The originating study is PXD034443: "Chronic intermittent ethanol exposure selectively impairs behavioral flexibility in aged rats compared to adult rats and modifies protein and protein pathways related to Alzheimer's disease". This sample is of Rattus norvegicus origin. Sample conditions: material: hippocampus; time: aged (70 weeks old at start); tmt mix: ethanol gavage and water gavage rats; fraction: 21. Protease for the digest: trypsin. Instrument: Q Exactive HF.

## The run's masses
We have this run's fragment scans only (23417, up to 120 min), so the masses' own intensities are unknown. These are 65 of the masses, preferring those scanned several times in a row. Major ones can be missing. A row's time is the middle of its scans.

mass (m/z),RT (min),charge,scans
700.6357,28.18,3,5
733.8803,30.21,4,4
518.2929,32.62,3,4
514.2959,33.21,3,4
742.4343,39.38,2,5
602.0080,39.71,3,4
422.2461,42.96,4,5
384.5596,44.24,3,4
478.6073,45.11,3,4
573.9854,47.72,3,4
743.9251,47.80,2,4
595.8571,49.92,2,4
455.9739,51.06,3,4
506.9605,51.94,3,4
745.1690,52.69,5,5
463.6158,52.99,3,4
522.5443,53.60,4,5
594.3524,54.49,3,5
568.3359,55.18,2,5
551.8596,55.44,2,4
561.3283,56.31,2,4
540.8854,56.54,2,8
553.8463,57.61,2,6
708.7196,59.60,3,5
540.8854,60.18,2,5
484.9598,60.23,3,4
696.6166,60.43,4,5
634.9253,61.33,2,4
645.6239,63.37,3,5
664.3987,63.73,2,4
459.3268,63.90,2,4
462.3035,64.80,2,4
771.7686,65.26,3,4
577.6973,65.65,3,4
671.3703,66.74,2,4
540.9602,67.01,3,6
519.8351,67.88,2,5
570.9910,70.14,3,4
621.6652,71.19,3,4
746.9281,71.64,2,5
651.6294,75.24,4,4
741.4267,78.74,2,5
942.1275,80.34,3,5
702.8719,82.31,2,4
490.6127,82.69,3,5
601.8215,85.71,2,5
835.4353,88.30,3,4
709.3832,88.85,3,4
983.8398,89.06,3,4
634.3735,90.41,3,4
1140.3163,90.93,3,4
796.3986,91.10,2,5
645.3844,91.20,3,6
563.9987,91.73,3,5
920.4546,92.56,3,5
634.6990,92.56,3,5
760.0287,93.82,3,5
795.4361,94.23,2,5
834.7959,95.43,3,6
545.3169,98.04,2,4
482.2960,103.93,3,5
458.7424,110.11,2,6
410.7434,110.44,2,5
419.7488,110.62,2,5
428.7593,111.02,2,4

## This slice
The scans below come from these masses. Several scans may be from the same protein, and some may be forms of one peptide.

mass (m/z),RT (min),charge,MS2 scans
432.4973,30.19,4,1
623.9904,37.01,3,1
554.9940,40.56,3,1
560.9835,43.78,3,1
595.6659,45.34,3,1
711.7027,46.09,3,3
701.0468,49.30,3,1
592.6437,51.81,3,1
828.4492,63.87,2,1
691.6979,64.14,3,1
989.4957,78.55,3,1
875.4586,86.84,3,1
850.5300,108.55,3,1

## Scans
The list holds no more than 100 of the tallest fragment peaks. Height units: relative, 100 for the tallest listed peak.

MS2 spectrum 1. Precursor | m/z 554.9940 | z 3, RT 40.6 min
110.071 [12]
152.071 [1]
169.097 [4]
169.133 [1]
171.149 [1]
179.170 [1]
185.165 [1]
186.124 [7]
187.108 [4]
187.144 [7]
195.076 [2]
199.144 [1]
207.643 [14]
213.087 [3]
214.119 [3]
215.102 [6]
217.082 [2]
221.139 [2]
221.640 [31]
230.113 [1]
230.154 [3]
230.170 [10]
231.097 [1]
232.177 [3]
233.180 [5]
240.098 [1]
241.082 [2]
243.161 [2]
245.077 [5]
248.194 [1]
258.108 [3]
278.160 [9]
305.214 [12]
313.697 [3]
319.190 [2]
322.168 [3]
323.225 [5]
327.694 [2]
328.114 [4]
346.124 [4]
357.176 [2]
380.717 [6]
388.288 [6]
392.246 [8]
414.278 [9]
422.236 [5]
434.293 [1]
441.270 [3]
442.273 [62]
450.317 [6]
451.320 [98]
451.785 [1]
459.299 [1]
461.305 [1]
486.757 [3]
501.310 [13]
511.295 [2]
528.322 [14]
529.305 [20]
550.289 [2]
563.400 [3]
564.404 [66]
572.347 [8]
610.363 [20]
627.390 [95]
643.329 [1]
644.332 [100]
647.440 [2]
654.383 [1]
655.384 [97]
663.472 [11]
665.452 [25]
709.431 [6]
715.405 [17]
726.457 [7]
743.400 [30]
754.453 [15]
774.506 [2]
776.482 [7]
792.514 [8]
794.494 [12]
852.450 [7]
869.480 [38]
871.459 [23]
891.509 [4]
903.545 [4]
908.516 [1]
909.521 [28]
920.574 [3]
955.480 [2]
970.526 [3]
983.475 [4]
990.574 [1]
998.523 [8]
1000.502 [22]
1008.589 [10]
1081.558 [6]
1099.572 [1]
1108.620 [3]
Ions assigned: 451.320 y1 | 564.404 y2 | 665.452 y3 | 794.494 y4 | 909.521 y5 | 1008.589 y6 | 442.273 b1 | 221.640 b1^2 | 655.384 b3 | 754.453 b4 | 869.480 b5 | 998.523 b6 | 1099.572 b7 | 550.289 b7^2 | 434.293 y1-NH3 | 647.440 y3-H2O | 776.482 y4-H2O | 891.509 y5-H2O | 990.574 y6-H2O | 319.190 b3-H2O^2 | 852.450 b5-NH3 | 1081.558 b7-H2O | 414.278 a1 | 528.322 a2 | 627.390 a3 | 726.457 a4 | 970.526 a6 | 171.149 int VV-CO | 186.124 int NV-CO | 187.108 int VD-CO | 199.144 int VV | 213.087 int ET-H2O | 214.119 int NV | 215.102 int VD | 217.082 int DE-CO | 231.097 int ET | 245.077 int DE | 328.114 int DET-H2O | 346.124 int DET | 110.071 imm. H | 305.214 tag ion
Suggested sequence: (+304.21)-HNVVDETLK(+304.21)
How sure: 99%
From: Motile sperm domain-containing protein 2 (Mospd2, A0A0G2K8D1)

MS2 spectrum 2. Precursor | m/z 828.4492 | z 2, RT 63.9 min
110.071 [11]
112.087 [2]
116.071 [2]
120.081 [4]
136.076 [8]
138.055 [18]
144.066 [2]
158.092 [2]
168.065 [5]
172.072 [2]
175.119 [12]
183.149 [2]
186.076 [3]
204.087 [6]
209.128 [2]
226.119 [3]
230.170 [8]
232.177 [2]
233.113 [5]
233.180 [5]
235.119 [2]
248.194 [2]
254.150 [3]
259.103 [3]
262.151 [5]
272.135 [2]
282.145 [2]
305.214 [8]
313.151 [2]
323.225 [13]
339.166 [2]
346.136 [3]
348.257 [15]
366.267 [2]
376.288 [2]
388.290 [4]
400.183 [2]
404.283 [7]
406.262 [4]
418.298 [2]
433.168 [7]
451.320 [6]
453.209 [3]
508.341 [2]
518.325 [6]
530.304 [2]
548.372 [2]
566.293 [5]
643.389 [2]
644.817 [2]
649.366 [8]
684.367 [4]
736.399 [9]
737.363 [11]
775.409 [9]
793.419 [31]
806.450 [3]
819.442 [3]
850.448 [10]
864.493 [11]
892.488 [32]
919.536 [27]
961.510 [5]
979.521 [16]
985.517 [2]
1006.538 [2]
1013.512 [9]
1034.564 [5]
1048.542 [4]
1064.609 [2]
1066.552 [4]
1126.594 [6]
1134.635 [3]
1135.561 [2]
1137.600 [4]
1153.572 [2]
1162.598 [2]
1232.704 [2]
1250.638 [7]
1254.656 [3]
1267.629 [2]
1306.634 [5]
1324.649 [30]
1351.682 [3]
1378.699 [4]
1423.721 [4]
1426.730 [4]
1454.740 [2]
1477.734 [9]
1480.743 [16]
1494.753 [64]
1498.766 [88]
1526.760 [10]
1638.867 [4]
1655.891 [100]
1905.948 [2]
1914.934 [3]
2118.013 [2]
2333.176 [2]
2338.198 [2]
Ions assigned: 175.119 y1 | 530.304 y4 | 643.389 y5 | 806.450 y6 | 919.536 y7 | 1034.564 y8 | 1250.638 y10 | 406.262 b1 | 737.363 b4 | 850.448 b5 | 1013.512 b6 | 1126.594 b7 | 1254.656 b8 | 158.092 y1-NH3 | 272.135 y2-NH3 | 985.517 a6 | 819.442 precursor-H2O^2 | 1655.891 precursor | 112.087 imm. R-NH3 | 136.076 imm. Y | 305.214 tag ion
Suggested sequence: (+304.21)-TSEDLYLQLNR
How sure: 90%
From: Motile sperm domain-containing protein 2 (Mospd2, A0A0G2K8D1)

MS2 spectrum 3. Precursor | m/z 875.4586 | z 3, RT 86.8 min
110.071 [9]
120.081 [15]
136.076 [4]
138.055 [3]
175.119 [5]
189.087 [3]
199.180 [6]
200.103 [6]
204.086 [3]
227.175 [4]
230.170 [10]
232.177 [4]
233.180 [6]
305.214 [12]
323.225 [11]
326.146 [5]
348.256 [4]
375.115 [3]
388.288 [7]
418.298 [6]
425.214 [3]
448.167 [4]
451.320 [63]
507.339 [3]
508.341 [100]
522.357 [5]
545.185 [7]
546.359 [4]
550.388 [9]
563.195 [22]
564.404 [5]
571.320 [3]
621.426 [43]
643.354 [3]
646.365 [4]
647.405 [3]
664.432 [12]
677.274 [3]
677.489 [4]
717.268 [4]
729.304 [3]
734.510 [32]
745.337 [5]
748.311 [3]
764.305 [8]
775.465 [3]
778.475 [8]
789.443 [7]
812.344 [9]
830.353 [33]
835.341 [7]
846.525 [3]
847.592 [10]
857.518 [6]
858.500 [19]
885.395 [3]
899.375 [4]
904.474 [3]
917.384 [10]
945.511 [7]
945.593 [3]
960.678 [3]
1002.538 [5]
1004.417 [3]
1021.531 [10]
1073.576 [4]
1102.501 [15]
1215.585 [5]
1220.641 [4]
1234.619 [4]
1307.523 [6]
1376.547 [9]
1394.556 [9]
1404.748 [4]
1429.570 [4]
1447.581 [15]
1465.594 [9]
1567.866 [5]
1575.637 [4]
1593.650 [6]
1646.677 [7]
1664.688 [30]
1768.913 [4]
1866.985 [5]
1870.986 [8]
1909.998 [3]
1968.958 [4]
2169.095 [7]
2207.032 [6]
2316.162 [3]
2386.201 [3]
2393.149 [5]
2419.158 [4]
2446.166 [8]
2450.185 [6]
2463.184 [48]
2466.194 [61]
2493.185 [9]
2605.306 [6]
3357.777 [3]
Ions assigned: 451.320 y1 | 508.341 y2 | 621.426 y3 | 734.510 y4 | 847.592 y5 | 960.678 y6 | 189.087 b2 | 448.167 b5 | 563.195 b6 | 717.268 b8 | 830.353 b9 | 917.384 b10 | 1004.417 b11 | 1307.523 b14 | 1394.556 b15 | 1465.594 b16 | 1593.650 b17 | 1664.688 b18 | 545.185 b6-H2O | 812.344 b9-H2O | 899.375 b10-H2O | 1376.547 b15-H2O | 1447.581 b16-H2O | 1575.637 b17-H2O | 1646.677 b18-H2O | 199.180 int LI-CO | 200.103 int AQ | 227.175 int LI | 375.115 int GSDD | 305.214 tag ion
Suggested sequence: TSGSDDPGLSSSTDSAQALILLGK(+304.21)
How sure: 99%
From: EH domain binding protein 1 (Ehbp1, A0A8I5ZKB4)

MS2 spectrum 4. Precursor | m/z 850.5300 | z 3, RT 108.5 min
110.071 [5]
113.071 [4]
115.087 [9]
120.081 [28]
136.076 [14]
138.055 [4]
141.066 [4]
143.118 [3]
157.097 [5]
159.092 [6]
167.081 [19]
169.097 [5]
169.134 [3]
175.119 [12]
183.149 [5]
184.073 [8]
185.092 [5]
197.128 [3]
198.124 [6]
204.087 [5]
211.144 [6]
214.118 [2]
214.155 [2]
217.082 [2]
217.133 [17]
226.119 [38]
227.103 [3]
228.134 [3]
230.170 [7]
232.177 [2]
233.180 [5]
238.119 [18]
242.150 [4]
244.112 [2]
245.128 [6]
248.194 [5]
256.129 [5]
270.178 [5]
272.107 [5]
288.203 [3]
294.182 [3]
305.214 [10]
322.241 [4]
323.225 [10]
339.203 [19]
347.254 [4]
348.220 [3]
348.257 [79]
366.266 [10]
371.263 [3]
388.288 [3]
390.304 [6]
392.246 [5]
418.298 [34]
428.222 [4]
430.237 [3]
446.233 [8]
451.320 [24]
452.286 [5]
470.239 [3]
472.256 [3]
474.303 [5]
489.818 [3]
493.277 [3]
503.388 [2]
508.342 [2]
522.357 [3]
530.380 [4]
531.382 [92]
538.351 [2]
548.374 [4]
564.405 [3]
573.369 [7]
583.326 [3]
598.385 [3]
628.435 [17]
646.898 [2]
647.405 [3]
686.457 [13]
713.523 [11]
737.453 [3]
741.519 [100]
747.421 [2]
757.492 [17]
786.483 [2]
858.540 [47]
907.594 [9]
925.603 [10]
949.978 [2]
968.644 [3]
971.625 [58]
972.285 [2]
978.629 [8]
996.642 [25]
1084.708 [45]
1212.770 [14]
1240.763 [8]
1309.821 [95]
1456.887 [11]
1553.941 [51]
Ions assigned: 175.119 y1 | 288.203 y2 | 474.303 y4 | 573.369 y5 | 686.457 y6 | 757.492 y7 | 858.540 y8 | 971.625 y9 | 1084.708 y10 | 1212.770 y11 | 1309.821 y12 | 1456.887 y13 | 1553.941 y14 | 418.298 b1 | 531.382 b2 | 628.435 b3 | 741.519 b4 | 925.603 b6 | 996.642 b7 | 1240.763 b9 | 646.898 y12-NH3^2 | 907.594 b6-H2O | 978.629 b7-H2O | 390.304 a1 | 503.388 a2 | 713.523 a4 | 968.644 a7 | 157.097 int PS-CO | 167.081 int PS-H2O | 169.097 int AP | 183.149 int IP-CO | 185.092 int PS | 198.124 int PQ-CO | 211.144 int IP | 214.155 int QI-CO | 217.133 int PF-CO | 226.119 int PQ | 238.119 int PSA-H2O | 242.150 int QI | 245.128 int PF | 256.129 int PSA | 339.203 int PQI | 452.286 int PQII | 470.239 int PFPQ | 583.326 int PFPQI | 120.081 imm. F | 305.214 tag ion | 647.405 y12-NH3^2 iso1
Suggested sequence: (+304.21)-LIPLPSAPFPQIITALVSVLR
How sure: 99%
From: Elongation factor 1-gamma (Tut1, A0A8I6ADU1)

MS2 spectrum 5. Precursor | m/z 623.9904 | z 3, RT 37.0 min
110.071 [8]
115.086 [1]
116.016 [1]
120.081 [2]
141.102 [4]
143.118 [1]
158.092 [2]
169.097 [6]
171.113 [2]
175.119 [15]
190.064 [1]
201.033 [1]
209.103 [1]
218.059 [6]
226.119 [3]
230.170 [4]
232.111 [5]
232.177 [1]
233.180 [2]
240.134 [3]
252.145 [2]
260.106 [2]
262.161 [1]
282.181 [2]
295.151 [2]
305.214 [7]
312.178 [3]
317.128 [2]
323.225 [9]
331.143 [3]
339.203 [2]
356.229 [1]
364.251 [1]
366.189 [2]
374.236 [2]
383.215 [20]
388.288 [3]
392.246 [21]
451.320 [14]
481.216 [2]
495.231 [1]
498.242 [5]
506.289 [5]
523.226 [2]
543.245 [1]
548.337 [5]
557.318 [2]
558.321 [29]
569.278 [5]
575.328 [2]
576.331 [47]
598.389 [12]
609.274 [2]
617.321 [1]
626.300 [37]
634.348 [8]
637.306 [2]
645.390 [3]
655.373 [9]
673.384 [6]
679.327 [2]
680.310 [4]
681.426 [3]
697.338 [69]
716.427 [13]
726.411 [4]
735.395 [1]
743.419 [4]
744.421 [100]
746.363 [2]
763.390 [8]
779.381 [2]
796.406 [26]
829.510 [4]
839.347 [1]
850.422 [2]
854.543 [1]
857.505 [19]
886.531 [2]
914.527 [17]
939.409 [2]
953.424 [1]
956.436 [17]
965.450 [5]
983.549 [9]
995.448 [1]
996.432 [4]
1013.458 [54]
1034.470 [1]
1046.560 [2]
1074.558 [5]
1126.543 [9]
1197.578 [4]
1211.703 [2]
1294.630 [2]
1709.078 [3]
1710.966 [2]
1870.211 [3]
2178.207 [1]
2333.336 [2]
Ions assigned: 175.119 y1 | 312.178 y2 | 383.215 y3 | 498.242 y4 | 569.278 y5 | 626.300 y6 | 697.338 y7 | 796.406 y8 | 956.436 y9 | 1013.458 y10 | 1126.543 y11 | 1197.578 y12 | 1294.630 y13 | 392.246 b1 | 576.331 b3 | 673.384 b4 | 744.421 b5 | 857.505 b6 | 914.527 b7 | 1074.558 b8 | 158.092 y1-NH3 | 295.151 y2-NH3 | 366.189 y3-NH3 | 481.216 y4-NH3 | 609.274 y6-NH3 | 679.327 y7-H2O | 680.310 y7-NH3 | 779.381 y8-NH3 | 939.409 y9-NH3 | 995.448 y10-H2O | 996.432 y10-NH3 | 558.321 b3-H2O | 655.373 b4-H2O | 726.411 b5-H2O | 364.251 a1 | 548.337 a3 | 645.390 a4 | 716.427 a5 | 829.510 a6 | 886.531 a7 | 1046.560 a8 | 141.102 int PA-CO | 143.118 int IG-CO | 169.097 int PA | 171.113 int IG | 190.064 int GC(+57.02)-CO | 209.103 int AH | 218.059 int GC(+57.02) | 232.111 int C(+57.02)V-CO | 260.106 int C(+57.02)V | 282.181 int PAI | 317.128 int GC(+57.02)V | 331.143 int IGC(+57.02) | 339.203 int PAIG | 110.071 imm. H | 305.214 tag ion
Suggested sequence: (+304.21)-SPSPAIGC(+57.02)VAGADAHR
How sure: 99%
From: Hyccin PI4KA lipid kinase complex subunit 1 (Hycc1, A0ABK0M1U5)

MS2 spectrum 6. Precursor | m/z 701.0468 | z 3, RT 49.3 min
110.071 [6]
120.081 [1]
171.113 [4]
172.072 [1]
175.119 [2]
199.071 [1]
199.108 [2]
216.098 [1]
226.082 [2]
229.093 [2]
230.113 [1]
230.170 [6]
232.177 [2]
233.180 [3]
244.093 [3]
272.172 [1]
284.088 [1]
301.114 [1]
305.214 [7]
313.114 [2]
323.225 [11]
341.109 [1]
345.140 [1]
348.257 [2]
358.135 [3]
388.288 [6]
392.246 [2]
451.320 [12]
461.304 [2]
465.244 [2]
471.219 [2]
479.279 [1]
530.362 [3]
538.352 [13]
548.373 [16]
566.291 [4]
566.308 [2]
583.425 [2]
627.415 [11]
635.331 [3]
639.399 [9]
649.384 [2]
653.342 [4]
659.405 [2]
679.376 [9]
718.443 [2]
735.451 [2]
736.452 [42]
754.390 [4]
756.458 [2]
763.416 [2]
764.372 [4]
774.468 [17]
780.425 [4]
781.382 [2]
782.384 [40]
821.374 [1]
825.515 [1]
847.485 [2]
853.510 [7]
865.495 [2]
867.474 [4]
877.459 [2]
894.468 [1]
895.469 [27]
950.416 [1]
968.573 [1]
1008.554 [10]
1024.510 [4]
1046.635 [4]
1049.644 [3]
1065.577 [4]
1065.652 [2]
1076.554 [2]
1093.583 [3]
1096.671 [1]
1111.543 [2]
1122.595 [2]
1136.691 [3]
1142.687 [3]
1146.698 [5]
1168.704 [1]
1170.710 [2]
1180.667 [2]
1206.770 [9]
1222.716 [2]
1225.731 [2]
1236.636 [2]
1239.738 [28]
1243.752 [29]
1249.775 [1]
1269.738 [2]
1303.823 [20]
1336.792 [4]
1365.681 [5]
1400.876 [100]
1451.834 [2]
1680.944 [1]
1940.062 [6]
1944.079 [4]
Ions assigned: 451.320 y1 | 538.352 y2 | 639.399 y3 | 736.452 y4 | 865.495 y5 | 1093.583 y8 | 392.246 b1 | 479.279 b2 | 566.308 b3 | 653.342 b4 | 782.384 b5 | 895.469 b6 | 1008.554 b7 | 1065.577 b8 | 1122.595 b9 | 1236.636 b10 | 1365.681 b11 | 718.443 y4-H2O | 847.485 y5-H2O | 1076.554 y8-NH3 | 635.331 b4-H2O | 764.372 b5-H2O | 877.459 b6-H2O | 754.390 a5 | 867.474 a6 | 229.093 int GGN | 301.114 int GNE | 358.135 int GGNE | 305.214 tag ion
Suggested sequence: (+304.21)-SSSSEILGGNEPTSK(+304.21)
How sure: 99%
From: X-linked retinitis pigmentosa GTPase regulator (Rpgr, A0A8I6AFA8)

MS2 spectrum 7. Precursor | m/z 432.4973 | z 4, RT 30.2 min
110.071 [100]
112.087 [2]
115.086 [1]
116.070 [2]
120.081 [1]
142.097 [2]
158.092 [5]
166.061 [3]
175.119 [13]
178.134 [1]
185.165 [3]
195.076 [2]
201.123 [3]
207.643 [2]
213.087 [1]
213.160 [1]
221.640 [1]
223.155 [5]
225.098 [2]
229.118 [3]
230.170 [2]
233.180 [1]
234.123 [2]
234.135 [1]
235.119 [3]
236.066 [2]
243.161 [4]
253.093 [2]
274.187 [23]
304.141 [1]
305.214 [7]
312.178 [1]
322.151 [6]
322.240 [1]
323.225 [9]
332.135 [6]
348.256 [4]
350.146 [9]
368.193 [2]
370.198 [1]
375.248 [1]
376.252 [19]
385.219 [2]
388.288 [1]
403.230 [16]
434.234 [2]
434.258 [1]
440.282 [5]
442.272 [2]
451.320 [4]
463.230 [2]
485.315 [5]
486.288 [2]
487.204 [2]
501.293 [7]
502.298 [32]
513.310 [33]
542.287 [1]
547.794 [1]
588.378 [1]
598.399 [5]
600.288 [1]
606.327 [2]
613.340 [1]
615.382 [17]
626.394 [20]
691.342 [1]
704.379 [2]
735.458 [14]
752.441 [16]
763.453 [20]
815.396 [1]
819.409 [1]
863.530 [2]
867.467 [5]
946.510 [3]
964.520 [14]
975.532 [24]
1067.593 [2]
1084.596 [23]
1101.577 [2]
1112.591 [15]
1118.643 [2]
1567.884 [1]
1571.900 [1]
Ions assigned: 175.119 y1 | 274.187 y2 | 403.230 y3 | 502.298 y4 | 615.382 y5 | 752.441 y6 | 867.467 y7 | 434.234 y7^2 | 964.520 y8 | 1101.577 y9 | 376.252 b1 | 513.310 b2 | 626.394 b3 | 763.453 b4 | 975.532 b6 | 1112.591 b7 | 613.340 b8^2 | 158.092 y1-NH3 | 385.219 y3-H2O | 946.510 y8-H2O | 542.287 y9-H2O^2 | 547.794 b7-H2O^2 | 348.256 a1 | 485.315 a2 | 598.399 a3 | 735.458 a4 | 1084.596 a7 | 185.165 int LV-CO | 201.123 int VE-CO | 213.087 int PD | 213.160 int LV | 225.098 int DH-CO | 229.118 int VE | 235.119 int HP | 253.093 int DH | 350.146 int HPD | 463.230 int LHPD | 487.204 int HPDH | 691.342 int PDHLVE | 110.071 imm. H | 112.087 imm. R-NH3 | 305.214 tag ion
Suggested sequence: (+304.21)-AHLHPDHLVEVR
How sure: 99%
From: Oxysterol-binding protein (Osbpl11, A6IRL8)

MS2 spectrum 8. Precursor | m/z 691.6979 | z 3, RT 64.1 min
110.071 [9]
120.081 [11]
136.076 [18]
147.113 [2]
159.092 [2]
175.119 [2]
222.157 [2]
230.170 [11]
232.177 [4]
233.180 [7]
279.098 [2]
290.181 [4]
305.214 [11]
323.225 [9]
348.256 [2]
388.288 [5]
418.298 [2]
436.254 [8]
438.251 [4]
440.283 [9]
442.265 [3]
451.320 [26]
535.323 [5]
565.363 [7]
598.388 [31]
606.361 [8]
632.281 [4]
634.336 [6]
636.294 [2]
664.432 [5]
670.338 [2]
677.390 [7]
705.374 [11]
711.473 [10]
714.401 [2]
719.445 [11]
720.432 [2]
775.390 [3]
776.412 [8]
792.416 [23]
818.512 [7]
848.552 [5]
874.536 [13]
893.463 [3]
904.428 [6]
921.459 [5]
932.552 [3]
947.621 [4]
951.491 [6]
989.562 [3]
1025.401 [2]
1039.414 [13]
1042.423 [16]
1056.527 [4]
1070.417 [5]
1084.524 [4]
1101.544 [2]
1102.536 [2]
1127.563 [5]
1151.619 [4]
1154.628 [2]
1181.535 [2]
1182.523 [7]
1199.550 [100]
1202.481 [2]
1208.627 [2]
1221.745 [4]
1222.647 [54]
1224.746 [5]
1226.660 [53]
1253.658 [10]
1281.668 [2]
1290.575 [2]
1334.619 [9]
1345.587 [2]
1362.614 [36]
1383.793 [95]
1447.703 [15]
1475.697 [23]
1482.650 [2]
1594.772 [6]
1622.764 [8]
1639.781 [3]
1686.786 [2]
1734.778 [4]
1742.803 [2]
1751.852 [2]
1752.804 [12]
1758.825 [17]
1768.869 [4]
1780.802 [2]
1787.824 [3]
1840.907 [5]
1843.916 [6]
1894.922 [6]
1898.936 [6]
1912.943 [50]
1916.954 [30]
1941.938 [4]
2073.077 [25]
Ions assigned: none
Suggested sequence: not identified

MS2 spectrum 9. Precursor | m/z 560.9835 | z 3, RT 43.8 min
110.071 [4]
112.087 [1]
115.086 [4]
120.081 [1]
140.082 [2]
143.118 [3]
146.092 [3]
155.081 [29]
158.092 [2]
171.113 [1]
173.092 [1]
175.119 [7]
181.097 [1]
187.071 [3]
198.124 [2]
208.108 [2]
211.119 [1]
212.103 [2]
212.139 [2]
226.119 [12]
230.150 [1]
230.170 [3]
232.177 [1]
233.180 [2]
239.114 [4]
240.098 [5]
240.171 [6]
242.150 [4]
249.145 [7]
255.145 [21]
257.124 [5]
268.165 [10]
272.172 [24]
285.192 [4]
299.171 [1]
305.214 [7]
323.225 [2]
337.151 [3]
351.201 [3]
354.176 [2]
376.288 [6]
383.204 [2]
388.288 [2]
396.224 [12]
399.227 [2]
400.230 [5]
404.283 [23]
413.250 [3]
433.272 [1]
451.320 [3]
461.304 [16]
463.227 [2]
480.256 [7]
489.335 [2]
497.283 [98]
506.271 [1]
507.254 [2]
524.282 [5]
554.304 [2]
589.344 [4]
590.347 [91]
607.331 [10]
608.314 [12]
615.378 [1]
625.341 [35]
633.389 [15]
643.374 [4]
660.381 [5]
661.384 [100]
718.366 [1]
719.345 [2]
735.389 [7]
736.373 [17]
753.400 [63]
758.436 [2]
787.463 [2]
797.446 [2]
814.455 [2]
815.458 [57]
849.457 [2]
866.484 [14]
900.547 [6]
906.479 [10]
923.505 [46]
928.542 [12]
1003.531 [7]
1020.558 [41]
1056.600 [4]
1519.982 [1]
Ions assigned: 175.119 y1 | 272.172 y2 | 400.230 y3 | 497.283 y4 | 249.145 y4^2 | 625.341 y5 | 753.400 y6 | 866.484 y7 | 923.505 y8 | 1020.558 y9 | 404.283 b1 | 461.304 b2 | 590.347 b3 | 661.384 b4 | 758.436 b5 | 815.458 b6 | 928.542 b7 | 1056.600 b8 | 158.092 y1-NH3 | 255.145 y2-NH3 | 383.204 y3-NH3 | 480.256 y4-NH3 | 608.314 y5-NH3 | 736.373 y6-NH3 | 849.457 y7-NH3 | 906.479 y8-NH3 | 1003.531 y9-NH3 | 643.374 b4-H2O | 797.446 b6-H2O | 376.288 a1 | 633.389 a4 | 787.463 a6 | 900.547 a7 | 143.118 int GL-CO | 155.081 int PG | 171.113 int GL | 187.071 int GE | 198.124 int QP-CO | 226.119 int QP | 242.150 int LQ | 257.124 int QQ | 268.165 int PGL | 299.171 int GLQ | 354.176 int QQP | 396.224 int PGLQ | 524.282 int PGLQQ | 112.087 imm. R-NH3 | 305.214 tag ion
Suggested sequence: (+304.21)-VGEAPGLQQPQPR
How sure: 99%
From: Tyrosine-protein kinase (Abl2, F1M0N1)

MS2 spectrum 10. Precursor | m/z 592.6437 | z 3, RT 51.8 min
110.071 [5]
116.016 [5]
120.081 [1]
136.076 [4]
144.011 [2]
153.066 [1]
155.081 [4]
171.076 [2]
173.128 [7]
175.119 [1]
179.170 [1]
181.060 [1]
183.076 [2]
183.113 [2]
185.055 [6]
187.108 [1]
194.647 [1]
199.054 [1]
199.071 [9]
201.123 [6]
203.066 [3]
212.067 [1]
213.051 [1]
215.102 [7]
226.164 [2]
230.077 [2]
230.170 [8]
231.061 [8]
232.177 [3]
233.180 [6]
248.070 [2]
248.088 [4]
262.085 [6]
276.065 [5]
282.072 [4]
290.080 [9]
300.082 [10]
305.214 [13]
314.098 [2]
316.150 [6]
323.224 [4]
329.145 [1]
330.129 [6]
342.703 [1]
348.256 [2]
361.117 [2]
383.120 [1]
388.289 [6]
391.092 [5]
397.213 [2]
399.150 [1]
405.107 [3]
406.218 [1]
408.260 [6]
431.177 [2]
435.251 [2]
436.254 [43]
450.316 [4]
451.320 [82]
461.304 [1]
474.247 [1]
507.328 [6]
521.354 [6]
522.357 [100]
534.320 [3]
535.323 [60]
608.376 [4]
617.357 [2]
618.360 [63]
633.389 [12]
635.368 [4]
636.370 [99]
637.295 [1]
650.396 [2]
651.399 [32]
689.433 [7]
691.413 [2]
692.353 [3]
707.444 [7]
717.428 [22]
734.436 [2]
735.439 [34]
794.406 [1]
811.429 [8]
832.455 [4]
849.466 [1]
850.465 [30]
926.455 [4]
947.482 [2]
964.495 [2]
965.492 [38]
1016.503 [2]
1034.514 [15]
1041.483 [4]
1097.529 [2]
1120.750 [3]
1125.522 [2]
Ions assigned: 451.320 y1 | 226.164 y1^2 | 522.357 y2 | 651.399 y3 | 811.429 y4 | 406.218 y4^2 | 926.455 y5 | 1041.483 y6 | 436.254 b1 | 535.323 b2 | 636.370 b3 | 735.439 b4 | 850.465 b5 | 965.492 b6 | 1125.522 b7 | 633.389 y3-H2O | 794.406 y4-NH3 | 397.213 y4-H2O^2 | 618.360 b3-H2O | 717.428 b4-H2O | 832.455 b5-H2O | 947.482 b6-H2O | 408.260 a1 | 507.328 a2 | 608.376 a3 | 707.444 a4 | 1097.529 a7 | 173.128 int VT-CO | 183.113 int VT-H2O | 187.108 int VN(+0.98)-CO | 201.123 int VT | 203.066 int N(+0.98)D-CO | 215.102 int VN(+0.98) | 231.061 int N(+0.98)D | 248.070 int DC(+57.02)-CO | 262.085 int C(+57.02)E-CO | 276.065 int DC(+57.02) | 290.080 int C(+57.02)E | 316.150 int TVN(+0.98) | 330.129 int VN(+0.98)D | 361.117 int C(+57.02)EA | 391.092 int N(+0.98)DC(+57.02) | 405.107 int DC(+57.02)E | 431.177 int TVN(+0.98)D | 305.214 tag ion
Suggested sequence: (+304.21)-MVTVN(+0.98)DC(+57.02)EAK(+304.21)
How sure: 99%
From: Sodium- and chloride-dependent GABA transporter 3 (Slc6a11, P31647)

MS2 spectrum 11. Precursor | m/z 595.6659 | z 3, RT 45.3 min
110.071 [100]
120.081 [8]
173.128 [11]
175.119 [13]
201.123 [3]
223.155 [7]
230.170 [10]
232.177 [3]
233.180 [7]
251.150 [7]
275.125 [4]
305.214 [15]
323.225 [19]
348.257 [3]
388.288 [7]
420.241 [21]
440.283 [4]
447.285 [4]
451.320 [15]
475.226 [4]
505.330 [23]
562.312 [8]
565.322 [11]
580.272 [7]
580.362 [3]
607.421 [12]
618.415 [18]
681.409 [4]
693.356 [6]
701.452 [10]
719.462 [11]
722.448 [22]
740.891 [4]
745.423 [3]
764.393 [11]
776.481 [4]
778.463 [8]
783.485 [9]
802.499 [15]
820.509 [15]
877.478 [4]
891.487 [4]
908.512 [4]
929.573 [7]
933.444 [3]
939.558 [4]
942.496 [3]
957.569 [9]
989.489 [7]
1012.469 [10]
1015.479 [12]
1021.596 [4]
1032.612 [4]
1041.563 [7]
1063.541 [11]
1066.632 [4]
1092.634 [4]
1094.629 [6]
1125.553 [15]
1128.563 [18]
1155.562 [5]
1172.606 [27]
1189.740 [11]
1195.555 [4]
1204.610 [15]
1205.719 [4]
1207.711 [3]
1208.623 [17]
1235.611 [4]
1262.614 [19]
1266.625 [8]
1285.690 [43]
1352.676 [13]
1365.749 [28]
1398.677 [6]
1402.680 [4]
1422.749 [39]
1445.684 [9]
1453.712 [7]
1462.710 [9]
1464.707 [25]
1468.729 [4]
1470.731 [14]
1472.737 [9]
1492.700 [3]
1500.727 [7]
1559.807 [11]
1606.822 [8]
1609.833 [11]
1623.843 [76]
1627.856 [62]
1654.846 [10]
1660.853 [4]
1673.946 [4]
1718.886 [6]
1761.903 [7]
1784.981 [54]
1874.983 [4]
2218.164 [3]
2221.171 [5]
Ions assigned: 451.320 y1 | 607.421 y2 | 722.448 y3 | 908.512 y5 | 1021.596 y6 | 1092.634 y7 | 1205.719 y8 | 1365.749 y9 | 420.241 b1 | 580.272 b2 | 693.356 b3 | 764.393 b4 | 877.478 b5 | 1063.541 b7 | 891.487 y5-NH3 | 1784.981 precursor | 305.214 tag ion
Suggested sequence: (+304.21)-N(+0.98)C(+57.02)LALADDRK(+304.21)
How sure: 90%
From: Core histone macro-H2A.1 (Macroh2a1, Q02874)

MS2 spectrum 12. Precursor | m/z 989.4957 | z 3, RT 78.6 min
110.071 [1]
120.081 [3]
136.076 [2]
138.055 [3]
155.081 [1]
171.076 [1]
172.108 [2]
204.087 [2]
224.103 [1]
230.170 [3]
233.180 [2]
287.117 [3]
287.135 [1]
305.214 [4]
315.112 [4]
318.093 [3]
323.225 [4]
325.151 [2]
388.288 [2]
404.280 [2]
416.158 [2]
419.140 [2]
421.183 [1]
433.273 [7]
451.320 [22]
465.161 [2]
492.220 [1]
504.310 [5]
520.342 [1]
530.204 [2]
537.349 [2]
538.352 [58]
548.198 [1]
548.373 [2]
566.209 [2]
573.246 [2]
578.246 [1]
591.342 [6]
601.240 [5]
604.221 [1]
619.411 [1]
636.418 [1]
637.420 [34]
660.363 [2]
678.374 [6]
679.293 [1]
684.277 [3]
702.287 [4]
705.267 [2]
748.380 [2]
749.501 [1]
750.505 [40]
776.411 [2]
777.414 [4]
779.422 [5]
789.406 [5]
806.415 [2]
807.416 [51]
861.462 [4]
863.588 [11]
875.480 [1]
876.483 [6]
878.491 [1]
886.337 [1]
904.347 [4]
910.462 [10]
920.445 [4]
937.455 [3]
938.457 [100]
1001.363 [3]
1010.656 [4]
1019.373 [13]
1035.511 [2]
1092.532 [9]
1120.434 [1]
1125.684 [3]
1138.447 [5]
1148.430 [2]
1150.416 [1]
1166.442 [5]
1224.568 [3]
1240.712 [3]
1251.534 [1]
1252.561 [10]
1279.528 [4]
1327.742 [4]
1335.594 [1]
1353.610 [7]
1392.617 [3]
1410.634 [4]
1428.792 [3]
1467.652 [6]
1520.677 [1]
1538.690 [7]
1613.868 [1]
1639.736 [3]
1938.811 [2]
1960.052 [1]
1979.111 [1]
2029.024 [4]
Ions assigned: 451.320 y1 | 538.352 y2 | 637.420 y3 | 750.505 y4 | 863.588 y5 | 1010.656 y6 | 1125.684 y7 | 1240.712 y8 | 1327.742 y9 | 1428.792 y10 | 1613.868 y13 | 2029.024 y17 | 433.273 b1 | 504.310 b2 | 591.342 b3 | 678.374 b4 | 807.416 b5 | 938.457 b6 | 1035.511 b7 | 1092.532 b8 | 1252.561 b9 | 1353.610 b10 | 1410.634 b11 | 1467.652 b12 | 1538.690 b13 | 1639.736 b14 | 520.342 y2-H2O | 619.411 y3-H2O | 660.363 b4-H2O | 789.406 b5-H2O | 920.445 b6-H2O | 1335.594 b10-H2O | 1392.617 b11-H2O | 1520.677 b13-H2O | 1938.811 b17-H2O | 779.422 a5 | 910.462 a6 | 1224.568 a9 | 155.081 int PG | 287.135 int TGGA | 315.112 int PGC(+57.02) | 318.093 int SDD | 416.158 int PGC(+57.02)T | 419.140 int TSDD | 465.161 int SDDF | 530.204 int PGC(+57.02)TGG | 120.081 imm. F | 305.214 tag ion
Suggested sequence: (+304.21)-QASSEMPGC(+57.02)TGGATSDDFILVSK(+304.21)
How sure: 99%
From: TBC1 domain family member 5 (Tbc1d5, A0A0G2K712)

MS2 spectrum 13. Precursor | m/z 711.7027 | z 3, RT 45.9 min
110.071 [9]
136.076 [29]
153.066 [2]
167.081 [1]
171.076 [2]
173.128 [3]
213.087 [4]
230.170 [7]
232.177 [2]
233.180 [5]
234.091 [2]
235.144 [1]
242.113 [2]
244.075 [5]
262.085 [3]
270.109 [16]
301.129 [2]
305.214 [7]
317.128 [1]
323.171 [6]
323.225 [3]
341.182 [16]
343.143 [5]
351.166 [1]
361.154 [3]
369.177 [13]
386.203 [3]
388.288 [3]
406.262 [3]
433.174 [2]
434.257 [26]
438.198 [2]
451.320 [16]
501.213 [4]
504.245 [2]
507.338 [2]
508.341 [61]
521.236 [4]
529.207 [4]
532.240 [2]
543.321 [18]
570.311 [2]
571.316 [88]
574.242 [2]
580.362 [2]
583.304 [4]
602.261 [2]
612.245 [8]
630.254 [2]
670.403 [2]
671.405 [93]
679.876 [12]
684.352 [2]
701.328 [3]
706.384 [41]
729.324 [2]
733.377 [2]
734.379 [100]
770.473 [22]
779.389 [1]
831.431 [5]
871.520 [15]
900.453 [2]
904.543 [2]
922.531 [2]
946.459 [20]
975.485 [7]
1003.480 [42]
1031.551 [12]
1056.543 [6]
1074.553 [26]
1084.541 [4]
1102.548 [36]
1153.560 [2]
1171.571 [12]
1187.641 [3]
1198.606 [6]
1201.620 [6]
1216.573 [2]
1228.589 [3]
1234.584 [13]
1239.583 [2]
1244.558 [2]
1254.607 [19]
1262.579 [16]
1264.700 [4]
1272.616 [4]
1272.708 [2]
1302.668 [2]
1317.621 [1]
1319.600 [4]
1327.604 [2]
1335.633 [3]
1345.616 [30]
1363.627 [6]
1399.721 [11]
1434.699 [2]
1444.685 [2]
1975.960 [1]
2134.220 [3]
Ions assigned: none
Suggested sequence: unassigned

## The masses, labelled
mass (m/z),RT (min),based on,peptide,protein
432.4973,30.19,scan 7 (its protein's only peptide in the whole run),(+304.21)-AHLHPDHLVEVR,Osbpl11 (rests on one peptide)
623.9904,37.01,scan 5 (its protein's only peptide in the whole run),(+304.21)-SPSPAIGC(+57.02)VAGADAHR,Hycc1 (rests on one peptide)
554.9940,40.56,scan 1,(+304.21)-HNVVDETLK(+304.21),Mospd2
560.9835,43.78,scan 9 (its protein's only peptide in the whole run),(+304.21)-VGEAPGLQQPQPR,Abl2 (rests on one peptide)
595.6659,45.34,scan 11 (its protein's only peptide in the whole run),(+304.21)-N(+0.98)C(+57.02)LALADDRK(+304.21),Macroh2a1 (rests on one peptide)
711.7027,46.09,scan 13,unassigned,-
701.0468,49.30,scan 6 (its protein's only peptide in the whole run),(+304.21)-SSSSEILGGNEPTSK(+304.21),Rpgr (rests on one peptide)
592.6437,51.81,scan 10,(+304.21)-MVTVN(+0.98)DC(+57.02)EAK(+304.21),Slc6a11
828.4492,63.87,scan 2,(+304.21)-TSEDLYLQLNR,Mospd2
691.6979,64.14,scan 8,unassigned,-
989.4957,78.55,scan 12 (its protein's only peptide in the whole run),(+304.21)-QASSEMPGC(+57.02)TGGATSDDFILVSK(+304.21),Tbc1d5 (rests on one peptide)
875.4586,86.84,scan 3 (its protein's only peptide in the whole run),TSGSDDPGLSSSTDSAQALILLGK(+304.21),Ehbp1 (rests on one peptide)
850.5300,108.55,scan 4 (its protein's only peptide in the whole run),(+304.21)-LIPLPSAPFPQIITALVSVLR,Tut1 (rests on one peptide)

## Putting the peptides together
- Scans 1 and 2: 2 peptides of Motile sperm domain-containing protein 2 (Mospd2, A0A0G2K8D1). These scans cover residues 55-63 and 466-476 of its 518 residues.